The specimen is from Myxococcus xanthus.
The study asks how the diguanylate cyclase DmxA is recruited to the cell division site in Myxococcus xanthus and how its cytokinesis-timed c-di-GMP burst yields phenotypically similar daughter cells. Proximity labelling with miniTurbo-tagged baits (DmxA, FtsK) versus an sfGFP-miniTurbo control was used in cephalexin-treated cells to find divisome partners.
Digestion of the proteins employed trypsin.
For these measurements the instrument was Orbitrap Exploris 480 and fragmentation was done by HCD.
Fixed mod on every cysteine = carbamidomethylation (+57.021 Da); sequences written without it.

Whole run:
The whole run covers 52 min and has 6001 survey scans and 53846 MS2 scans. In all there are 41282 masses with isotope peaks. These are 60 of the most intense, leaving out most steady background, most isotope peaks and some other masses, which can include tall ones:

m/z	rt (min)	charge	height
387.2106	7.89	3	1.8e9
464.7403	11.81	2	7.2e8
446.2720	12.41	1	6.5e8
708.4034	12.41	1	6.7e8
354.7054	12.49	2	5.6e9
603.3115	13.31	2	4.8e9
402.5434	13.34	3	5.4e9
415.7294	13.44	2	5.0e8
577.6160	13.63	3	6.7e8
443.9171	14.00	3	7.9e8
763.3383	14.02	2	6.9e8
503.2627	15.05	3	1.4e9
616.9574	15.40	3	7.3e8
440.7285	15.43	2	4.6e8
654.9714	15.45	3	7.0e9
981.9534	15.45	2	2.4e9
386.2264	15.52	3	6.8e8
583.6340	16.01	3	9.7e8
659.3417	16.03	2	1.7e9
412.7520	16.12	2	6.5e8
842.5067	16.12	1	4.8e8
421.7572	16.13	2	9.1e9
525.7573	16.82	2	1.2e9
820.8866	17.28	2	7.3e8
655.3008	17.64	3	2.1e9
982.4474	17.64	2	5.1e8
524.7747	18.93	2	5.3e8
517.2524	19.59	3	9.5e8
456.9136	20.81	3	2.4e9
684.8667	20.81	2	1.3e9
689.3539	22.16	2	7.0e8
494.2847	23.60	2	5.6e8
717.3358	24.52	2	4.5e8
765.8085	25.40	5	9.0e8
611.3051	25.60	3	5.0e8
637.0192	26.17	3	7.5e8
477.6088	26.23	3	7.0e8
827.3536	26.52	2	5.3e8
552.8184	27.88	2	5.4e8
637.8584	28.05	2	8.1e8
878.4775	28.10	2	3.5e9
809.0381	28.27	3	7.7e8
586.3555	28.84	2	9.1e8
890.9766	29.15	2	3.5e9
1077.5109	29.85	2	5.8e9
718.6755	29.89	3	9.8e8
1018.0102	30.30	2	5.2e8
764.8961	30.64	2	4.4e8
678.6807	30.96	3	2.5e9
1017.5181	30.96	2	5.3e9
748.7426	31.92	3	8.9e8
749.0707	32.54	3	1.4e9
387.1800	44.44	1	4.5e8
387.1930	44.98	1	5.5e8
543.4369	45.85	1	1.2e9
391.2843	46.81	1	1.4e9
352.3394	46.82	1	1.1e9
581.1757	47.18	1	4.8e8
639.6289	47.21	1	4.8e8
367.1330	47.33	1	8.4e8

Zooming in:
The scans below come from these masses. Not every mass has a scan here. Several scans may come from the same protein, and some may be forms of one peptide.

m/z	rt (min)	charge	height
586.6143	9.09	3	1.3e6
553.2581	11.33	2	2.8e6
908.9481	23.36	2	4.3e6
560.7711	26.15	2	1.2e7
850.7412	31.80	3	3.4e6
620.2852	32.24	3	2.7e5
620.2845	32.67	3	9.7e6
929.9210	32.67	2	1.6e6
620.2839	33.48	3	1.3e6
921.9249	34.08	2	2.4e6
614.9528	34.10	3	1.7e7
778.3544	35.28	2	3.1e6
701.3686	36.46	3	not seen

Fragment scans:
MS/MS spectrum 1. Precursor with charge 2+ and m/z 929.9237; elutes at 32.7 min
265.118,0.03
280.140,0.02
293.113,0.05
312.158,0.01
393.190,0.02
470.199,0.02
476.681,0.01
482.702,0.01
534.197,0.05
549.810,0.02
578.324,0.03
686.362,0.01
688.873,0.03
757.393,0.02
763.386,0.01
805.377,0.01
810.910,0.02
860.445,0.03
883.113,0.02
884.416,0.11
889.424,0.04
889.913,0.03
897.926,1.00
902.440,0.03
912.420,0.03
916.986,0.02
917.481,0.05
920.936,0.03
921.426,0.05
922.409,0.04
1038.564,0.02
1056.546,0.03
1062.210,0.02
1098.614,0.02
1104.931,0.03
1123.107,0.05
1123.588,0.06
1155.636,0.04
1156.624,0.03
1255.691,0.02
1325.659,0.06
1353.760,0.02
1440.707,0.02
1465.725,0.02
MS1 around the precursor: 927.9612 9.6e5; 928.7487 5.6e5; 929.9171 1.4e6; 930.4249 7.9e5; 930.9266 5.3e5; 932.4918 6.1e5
Best hit: M[Oxidation]RDDNFFGK[Biotin]LMSR
Chance of being right: 40%
Peaks accounted for: 393.190 = y3 | 470.199 = b4-64 | 534.197 = b4 | 860.445 = y5 | 897.926 = prec-64^2 | 917.481 = y6 | 920.936 = prec-18^2 | 921.426 = prec-17^2 | 1325.659 = y9

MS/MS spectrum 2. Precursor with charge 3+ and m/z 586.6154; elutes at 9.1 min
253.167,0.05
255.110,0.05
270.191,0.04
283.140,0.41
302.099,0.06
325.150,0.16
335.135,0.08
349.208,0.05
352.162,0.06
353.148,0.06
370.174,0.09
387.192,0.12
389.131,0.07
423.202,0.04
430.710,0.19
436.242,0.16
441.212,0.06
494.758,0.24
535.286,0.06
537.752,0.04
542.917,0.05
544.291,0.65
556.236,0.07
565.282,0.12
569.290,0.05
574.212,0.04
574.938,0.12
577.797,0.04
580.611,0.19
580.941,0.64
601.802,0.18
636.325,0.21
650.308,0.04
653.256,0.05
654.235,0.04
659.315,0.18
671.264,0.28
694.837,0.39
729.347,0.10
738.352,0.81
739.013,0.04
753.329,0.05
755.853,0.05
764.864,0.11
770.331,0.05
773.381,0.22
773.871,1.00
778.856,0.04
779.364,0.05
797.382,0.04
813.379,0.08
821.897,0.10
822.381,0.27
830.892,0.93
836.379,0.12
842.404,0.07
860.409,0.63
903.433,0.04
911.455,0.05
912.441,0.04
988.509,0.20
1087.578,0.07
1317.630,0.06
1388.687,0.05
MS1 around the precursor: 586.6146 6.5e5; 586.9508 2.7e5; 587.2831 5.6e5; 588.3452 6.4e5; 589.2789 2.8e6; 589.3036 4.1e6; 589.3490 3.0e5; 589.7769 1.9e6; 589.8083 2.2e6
Best hit: PNASADDVKSHAESTTK
Chance of being right: 99%
Peaks accounted for: 283.140 = b3 | 302.099 = internal ADD | 349.208 = y3 | 352.162 = b4-18 | 353.148 = b4-17 | 370.174 = b4 | 387.192 = y7^2 | 389.131 = internal SADD | 423.202 = b5-18 | 430.710 = y8^2 | 436.242 = y4 | 441.212 = b5 | 494.758 = y9^2 | 535.286 = y10-18^2 | 544.291 = y10^2 | 556.236 = b6 | 565.282 = y5 | 580.611 = prec-18^3 | 580.941 = prec-17^3 | 601.802 = y11^2 | 636.325 = y6 | 650.308 = y12-18^2 | 653.256 = b7-18 | 654.235 = b7-17 | 659.315 = y12^2 | 671.264 = b7 | 694.837 = y13^2 | 729.347 = y14-18^2 | 738.352 = y14^2 | 755.853 = b15^2 | 764.864 = y15-18^2 | 770.331 = b8 | 773.381 = y7 | 773.871 = y15^2 | 821.897 = y16-18^2 | 822.381 = y16-17^2 | 830.892 = y16^2 | 842.404 = y8-18 | 860.409 = y8 | 988.509 = y9 | 1087.578 = y10 | 1317.630 = y12

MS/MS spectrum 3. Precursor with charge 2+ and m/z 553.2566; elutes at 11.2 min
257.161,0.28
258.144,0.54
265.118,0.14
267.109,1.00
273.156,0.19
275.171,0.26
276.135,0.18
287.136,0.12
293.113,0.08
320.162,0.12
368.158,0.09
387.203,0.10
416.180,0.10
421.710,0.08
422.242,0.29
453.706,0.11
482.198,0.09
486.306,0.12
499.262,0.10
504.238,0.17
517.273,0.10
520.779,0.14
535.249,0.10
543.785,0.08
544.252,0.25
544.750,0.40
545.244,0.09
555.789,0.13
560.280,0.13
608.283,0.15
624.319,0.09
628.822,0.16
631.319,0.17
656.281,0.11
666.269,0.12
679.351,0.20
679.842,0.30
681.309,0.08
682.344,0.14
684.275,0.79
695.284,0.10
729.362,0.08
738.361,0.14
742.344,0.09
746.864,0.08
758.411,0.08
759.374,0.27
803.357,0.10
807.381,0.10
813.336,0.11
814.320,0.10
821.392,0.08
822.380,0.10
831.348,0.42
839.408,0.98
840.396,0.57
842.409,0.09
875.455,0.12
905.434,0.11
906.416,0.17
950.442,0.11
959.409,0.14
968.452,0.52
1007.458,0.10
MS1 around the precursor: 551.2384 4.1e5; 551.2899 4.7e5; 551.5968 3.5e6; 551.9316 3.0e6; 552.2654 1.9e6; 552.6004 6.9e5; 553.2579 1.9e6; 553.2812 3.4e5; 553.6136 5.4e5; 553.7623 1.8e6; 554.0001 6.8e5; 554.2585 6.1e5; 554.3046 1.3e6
Best hit: HETNAMFQK
Chance of being right: 99%
Peaks accounted for: 257.161 = y2-18 | 258.144 = y2-17 | 267.109 = b2 | 275.171 = y2 | 276.135 = internal FQ | 287.136 = internal TNA | 368.158 = b3 | 416.180 = b7^2 | 422.242 = y3 | 482.198 = b4 | 544.252 = prec-18^2 | 544.750 = prec-17^2 | 624.319 = y5 | 656.281 = a6 | 666.269 = b6-18 | 684.275 = b6 | 738.361 = y6 | 803.357 = a7 | 813.336 = b7-18 | 814.320 = b7-17 | 821.392 = y7-18 | 822.380 = y7-17 | 831.348 = b7 | 839.408 = y7 | 950.442 = y8-18 | 959.409 = b8 | 968.452 = y8

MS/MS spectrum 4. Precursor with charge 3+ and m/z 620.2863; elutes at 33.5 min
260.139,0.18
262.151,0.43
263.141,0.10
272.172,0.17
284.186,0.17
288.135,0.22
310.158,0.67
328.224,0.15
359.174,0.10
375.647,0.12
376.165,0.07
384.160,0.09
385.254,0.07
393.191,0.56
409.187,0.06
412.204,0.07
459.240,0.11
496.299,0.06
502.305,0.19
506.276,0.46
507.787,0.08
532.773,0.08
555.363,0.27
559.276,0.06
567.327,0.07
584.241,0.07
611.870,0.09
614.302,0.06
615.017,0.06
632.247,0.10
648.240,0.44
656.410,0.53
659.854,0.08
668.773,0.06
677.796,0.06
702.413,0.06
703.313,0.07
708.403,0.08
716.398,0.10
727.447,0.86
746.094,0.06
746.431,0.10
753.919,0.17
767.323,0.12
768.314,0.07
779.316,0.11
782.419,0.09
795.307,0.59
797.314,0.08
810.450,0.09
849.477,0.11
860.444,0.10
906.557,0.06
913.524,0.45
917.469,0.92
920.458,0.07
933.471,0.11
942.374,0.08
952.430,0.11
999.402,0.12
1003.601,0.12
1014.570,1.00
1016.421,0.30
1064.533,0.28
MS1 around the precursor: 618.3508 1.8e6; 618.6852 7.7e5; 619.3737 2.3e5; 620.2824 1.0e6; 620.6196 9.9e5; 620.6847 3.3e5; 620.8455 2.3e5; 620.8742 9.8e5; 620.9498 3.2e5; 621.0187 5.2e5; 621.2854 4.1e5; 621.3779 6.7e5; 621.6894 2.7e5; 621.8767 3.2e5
Best hit: M[Oxidation]RDDNFFGK[Biotin]LMSR
Chance of being right: 90%
Peaks accounted for: 262.151 = y2 | 376.165 = y3-17 | 393.191 = y3 | 409.187 = internal NFF | 459.240 = y6^2 | 506.276 = y4 | 532.773 = y7^2 | 584.241 = b5-64 | 648.240 = b5 | 668.773 = b9-17^2 | 795.307 = b6 | 860.444 = y5 | 917.469 = y6 | 942.374 = b7 | 999.402 = b8 | 1064.533 = y7

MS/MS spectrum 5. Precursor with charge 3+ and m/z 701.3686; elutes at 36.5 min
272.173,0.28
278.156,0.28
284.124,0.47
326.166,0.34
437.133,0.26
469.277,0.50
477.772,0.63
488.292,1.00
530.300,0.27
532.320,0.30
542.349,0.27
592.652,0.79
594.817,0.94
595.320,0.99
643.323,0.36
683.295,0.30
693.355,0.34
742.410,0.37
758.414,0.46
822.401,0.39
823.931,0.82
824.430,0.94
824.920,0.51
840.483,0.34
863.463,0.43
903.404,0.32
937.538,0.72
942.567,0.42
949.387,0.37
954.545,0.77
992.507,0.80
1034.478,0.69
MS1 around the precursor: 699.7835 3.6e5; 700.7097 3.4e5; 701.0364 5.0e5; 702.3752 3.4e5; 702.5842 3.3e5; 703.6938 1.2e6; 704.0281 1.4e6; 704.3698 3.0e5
Best hit: unknown

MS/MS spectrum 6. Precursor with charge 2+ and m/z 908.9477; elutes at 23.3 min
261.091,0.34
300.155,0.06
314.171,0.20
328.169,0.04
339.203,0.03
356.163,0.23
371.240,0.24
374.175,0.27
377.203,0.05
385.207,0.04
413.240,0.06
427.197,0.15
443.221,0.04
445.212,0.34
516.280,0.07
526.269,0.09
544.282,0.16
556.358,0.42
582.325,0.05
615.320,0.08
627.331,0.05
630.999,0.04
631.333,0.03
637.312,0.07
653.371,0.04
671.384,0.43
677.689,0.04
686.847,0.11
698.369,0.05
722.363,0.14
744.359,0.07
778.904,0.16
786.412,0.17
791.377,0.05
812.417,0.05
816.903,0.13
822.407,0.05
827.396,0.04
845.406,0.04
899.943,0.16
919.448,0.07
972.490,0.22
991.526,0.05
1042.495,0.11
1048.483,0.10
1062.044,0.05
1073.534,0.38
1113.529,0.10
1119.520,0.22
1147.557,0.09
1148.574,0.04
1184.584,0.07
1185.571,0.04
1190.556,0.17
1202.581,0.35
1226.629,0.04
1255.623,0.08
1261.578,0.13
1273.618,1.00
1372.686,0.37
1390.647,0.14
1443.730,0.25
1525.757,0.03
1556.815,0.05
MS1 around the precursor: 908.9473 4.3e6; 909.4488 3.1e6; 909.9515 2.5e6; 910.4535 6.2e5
Best hit: AELLEAAAEQDDALTEK
Chance of being right: 99%
Peaks accounted for: 314.171 = b3 | 377.203 = y3 | 627.331 = b6 | 698.369 = b7 | 791.377 = y7 | 899.943 = prec-18^2 | 919.448 = y8 | 1048.483 = y9 | 1119.520 = y10 | 1190.556 = y11 | 1261.578 = y12 | 1390.647 = y13
Probably mixed in: EMLAVAETWDNGKPVR, 2+, precursor 908.46. Ions: 261.091 = b2 | 371.240 = y3 | 374.175 = b3 | 445.212 = b4 | 544.282 = b5 | 556.358 = y5 | 615.320 = b6 | 744.359 = b7 | 845.406 = b8

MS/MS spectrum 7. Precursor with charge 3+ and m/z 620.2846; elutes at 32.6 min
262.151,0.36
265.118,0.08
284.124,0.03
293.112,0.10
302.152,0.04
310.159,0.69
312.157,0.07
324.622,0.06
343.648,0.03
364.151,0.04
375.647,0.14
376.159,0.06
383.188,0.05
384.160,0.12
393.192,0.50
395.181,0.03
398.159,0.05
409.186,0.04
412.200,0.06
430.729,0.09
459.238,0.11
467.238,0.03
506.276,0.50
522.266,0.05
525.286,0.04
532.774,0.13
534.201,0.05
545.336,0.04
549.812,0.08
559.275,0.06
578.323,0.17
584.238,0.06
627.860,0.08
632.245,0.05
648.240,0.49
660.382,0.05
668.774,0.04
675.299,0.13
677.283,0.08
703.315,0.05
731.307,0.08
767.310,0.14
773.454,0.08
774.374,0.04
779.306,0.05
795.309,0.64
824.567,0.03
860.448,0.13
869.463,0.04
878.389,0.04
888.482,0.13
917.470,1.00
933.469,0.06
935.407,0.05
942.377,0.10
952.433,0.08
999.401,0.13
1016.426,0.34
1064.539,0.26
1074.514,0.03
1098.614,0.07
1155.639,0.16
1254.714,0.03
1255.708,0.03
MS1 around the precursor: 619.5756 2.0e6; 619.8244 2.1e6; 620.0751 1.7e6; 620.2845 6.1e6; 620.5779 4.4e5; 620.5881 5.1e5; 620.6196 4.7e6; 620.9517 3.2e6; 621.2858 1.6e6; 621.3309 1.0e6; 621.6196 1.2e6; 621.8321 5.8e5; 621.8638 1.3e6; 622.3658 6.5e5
Same precursor as scan 4. Recurring here: that scan's y2, y3, y4, y5, y6, y6^2, y7 and y7^2.
Best hit: M[Oxidation]RDDNFFGK[Biotin]LMSR
Chance of being right: 90%
Peaks accounted for: 262.151 = y2 | 324.622 = b5^2 | 393.192 = y3 | 398.159 = b6^2 | 409.186 = internal NFF | 412.200 = internal GK[Biotin] | 430.729 = y5^2 | 459.238 = y6^2 | 506.276 = y4 | 525.286 = internal GK[Biotin]L | 532.774 = y7^2 | 534.201 = b4 | 648.240 = b5 | 668.774 = b9-17^2 | 677.283 = b9^2 | 731.307 = b6-64 | 767.310 = a6 | 795.309 = b6 | 860.448 = y5 | 917.470 = y6 | 935.407 = b8-64 | 942.377 = b7 | 999.401 = b8 | 1064.539 = y7

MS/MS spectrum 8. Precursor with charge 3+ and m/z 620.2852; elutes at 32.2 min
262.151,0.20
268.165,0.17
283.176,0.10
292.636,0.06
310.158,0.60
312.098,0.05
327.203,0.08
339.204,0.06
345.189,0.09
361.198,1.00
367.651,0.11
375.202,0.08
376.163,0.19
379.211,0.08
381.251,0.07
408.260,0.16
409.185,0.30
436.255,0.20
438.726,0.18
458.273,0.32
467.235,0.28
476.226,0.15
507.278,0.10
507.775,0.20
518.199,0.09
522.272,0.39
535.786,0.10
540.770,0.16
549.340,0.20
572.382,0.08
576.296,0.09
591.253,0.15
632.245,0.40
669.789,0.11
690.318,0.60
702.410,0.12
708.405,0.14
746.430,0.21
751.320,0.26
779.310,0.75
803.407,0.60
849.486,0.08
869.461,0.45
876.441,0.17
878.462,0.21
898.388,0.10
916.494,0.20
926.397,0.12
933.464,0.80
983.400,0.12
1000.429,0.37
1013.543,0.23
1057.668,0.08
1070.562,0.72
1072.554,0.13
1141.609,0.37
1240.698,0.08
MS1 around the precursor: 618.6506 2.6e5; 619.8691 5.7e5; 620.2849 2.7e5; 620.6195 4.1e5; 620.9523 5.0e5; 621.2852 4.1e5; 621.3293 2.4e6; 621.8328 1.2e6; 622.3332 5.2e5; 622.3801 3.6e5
Best hit: MRDDNFFGK[Biotin]LM[Oxidation]SR
Chance of being right: 90%
Peaks accounted for: 262.151 = y2 | 345.189 = y3-64 | 409.185 = y3 | 438.726 = y5^2 | 458.273 = y4-64 | 467.235 = y6^2 | 518.199 = b4 | 522.272 = y4 | 540.770 = y7^2 | 632.245 = b5 | 751.320 = a6 | 779.310 = b6 | 869.461 = y6-64 | 876.441 = y5 | 933.464 = y6 | 983.400 = b8

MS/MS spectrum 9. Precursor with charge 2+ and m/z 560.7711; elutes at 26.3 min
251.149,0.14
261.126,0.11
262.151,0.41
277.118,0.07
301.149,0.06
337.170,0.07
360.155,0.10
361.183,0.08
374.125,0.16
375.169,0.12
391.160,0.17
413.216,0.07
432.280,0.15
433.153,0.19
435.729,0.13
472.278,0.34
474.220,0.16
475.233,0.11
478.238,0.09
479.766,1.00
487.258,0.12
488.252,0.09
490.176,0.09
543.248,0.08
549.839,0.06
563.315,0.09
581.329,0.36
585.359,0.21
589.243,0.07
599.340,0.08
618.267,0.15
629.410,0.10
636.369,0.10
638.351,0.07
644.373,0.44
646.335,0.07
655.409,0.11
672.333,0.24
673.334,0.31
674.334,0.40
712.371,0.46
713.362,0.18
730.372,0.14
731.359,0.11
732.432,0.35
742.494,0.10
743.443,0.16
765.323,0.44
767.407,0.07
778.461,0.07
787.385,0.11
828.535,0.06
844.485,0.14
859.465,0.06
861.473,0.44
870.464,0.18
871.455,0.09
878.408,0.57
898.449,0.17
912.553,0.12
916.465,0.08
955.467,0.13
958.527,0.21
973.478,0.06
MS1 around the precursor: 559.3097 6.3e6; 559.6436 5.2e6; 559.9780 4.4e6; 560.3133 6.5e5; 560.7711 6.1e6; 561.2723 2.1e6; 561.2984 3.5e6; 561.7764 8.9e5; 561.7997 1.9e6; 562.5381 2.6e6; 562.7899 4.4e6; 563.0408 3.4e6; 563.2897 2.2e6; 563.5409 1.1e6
Best hit: ELLKDMWGE
Chance of being right: 99%
Peaks accounted for: 375.169 = internal KDM | 391.160 = y3 | 433.153 = internal DMW | 478.238 = b8-18^2 | 488.252 = internal LKDM | 490.176 = internal DMWG | 581.329 = b5-18 | 599.340 = b5 | 712.371 = b6-18 | 713.362 = b6-17 | 730.372 = b6 | 765.323 = y6 | 878.408 = y7 | 898.449 = b7-18 | 916.465 = b7 | 955.467 = b8-18 | 973.478 = b8

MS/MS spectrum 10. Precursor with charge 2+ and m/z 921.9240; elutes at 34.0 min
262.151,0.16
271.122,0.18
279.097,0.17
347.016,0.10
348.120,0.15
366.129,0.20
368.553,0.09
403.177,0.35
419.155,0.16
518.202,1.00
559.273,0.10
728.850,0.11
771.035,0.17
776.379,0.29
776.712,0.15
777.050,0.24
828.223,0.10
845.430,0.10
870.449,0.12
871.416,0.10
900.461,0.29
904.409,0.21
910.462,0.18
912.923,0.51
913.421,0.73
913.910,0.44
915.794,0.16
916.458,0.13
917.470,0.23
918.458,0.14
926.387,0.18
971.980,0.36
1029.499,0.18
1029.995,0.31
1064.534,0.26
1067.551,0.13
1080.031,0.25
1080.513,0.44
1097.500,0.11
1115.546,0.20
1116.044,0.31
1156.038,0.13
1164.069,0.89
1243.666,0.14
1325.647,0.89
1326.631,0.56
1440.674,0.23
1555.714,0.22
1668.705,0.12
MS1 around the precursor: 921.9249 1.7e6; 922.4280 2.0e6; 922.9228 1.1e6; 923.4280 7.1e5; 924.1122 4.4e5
Relative to scan 7, this peptide measures about 16.00 Da lighter. The peaks in common include that scan's y2, y6 and y7. Shifted by that mass: that scan's b4 to 518.202, b7 to 926.387.
Best hit: MRDDNFFGK[Biotin]LMSR
Chance of being right: 90%
Peaks accounted for: 262.151 = y2 | 271.122 = b2-17 | 403.177 = b3 | 518.202 = b4 | 559.273 = internal FGK[Biotin] | 912.923 = prec-18^2 | 913.421 = prec-17^2 | 917.470 = y6 | 926.387 = b7 | 1064.534 = y7 | 1325.647 = y9 | 1440.674 = y10 | 1555.714 = y11 | 1668.705 = b12

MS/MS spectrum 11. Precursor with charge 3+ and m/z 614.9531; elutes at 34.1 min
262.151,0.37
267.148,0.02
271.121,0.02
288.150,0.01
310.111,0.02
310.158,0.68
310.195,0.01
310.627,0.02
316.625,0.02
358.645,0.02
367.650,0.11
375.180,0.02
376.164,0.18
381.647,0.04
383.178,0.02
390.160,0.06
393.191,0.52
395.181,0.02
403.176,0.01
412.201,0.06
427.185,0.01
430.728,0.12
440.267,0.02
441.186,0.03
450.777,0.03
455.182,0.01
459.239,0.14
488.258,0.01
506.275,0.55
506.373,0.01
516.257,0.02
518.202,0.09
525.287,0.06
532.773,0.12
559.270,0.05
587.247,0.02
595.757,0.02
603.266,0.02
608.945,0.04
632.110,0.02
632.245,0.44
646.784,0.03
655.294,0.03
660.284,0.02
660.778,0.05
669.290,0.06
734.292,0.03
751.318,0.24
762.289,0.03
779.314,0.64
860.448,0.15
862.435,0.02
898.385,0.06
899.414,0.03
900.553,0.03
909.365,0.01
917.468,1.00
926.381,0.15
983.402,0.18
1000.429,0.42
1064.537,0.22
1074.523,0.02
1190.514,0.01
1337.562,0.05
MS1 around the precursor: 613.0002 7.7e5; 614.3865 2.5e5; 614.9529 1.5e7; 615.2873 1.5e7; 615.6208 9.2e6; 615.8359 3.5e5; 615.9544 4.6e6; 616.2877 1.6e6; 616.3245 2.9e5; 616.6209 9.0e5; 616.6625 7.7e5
The same neutral mass as scan 10, in a different charge state and at about the same time. The peaks in common include that scan's b3, b4, b7, y2, y6 and y7.
Best hit: MRDDNFFGK[Biotin]LMSR
Chance of being right: 90%
Peaks accounted for: 262.151 = y2 | 271.121 = b2-17 | 288.150 = b2 | 316.625 = b5^2 | 375.180 = a3 | 376.164 = y3-17 | 381.647 = b6-17^2 | 390.160 = b6^2 | 393.191 = y3 | 403.176 = b3 | 412.201 = internal GK[Biotin] | 430.728 = y5^2 | 455.182 = b7-17^2 | 459.239 = y6^2 | 506.275 = y4 | 518.202 = b4 | 525.287 = internal GK[Biotin]L | 532.773 = y7^2 | 559.270 = internal FGK[Biotin] | 608.945 = prec-18^3 | 632.245 = b5 | 660.284 = b9-18^2 | 660.778 = b9-17^2 | 669.290 = b9^2 | 751.318 = a6 | 762.289 = b6-17 | 779.314 = b6 | 860.448 = y5 | 898.385 = a7 | 917.468 = y6 | 926.381 = b7 | 983.402 = b8 | 1064.537 = y7

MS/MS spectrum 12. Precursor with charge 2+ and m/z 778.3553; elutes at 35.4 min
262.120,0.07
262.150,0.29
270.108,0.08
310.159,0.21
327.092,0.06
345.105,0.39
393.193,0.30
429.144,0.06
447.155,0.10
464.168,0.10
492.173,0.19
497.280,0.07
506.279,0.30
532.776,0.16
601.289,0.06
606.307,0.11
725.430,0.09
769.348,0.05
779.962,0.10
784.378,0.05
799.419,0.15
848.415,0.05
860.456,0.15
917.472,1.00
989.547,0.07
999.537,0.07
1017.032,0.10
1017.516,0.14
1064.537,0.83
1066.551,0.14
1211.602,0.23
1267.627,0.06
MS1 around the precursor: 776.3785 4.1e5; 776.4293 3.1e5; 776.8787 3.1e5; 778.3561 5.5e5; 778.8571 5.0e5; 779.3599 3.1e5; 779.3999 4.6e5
Compared with scan 10, this peptide measures about 287.14 Da lighter. Shared peaks include scan 10's y2, y6 and y7.
Best hit: DDNFFGK[Biotin]LMSR
Chance of being right: 90%
Peaks accounted for: 262.120 = internal NF | 262.150 = y2 | 327.092 = b3-18 | 345.105 = b3 | 393.193 = y3 | 492.173 = b4 | 506.279 = y4 | 532.776 = y7^2 | 606.307 = y8^2 | 769.348 = prec-18^2 | 860.456 = y5 | 917.472 = y6 | 1064.537 = y7 | 1211.602 = y8

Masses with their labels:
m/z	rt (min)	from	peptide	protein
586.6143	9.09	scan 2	PNASADDVKSHAESTTK	Uncharacterized protein (A0A7Y4IJZ3)
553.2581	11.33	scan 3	HETNAMFQK	Uncharacterized protein (A0A7Y4IJZ3)
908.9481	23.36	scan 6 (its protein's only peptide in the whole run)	AELLEAAAEQDDALTEK	fusA2 (rests on one peptide)
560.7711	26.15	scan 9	ELLKDMWGE	Uncharacterized protein (A0A7Y4IJZ3)
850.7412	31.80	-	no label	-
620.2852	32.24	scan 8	MRDDNFFGK[Biotin]LM[Oxidation]SR	Uncharacterized protein (A0A7Y4IJZ3)
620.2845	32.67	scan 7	M[Oxidation]RDDNFFGK[Biotin]LMSR	Uncharacterized protein (A0A7Y4IJZ3)
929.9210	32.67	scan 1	M[Oxidation]RDDNFFGK[Biotin]LMSR (only a guess)	Uncharacterized protein (A0A7Y4IJZ3), if the peptide is right
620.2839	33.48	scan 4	M[Oxidation]RDDNFFGK[Biotin]LMSR	Uncharacterized protein (A0A7Y4IJZ3)
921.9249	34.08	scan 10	MRDDNFFGK[Biotin]LMSR	Uncharacterized protein (A0A7Y4IJZ3)
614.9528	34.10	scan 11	MRDDNFFGK[Biotin]LMSR	Uncharacterized protein (A0A7Y4IJZ3)
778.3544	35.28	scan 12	DDNFFGK[Biotin]LMSR	Uncharacterized protein (A0A7Y4IJZ3)
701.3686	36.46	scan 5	no label	-

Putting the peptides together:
- Scans 2, 3, 4, 7, 8, 9, 10, 11 and 12: 5 peptides of Uncharacterized protein (HNV28_20635, A0A7Y4IJZ3). These scans cover residues 75-91, 93-114 and 117-125 of its 125 residues. Scan 1 may belong here too.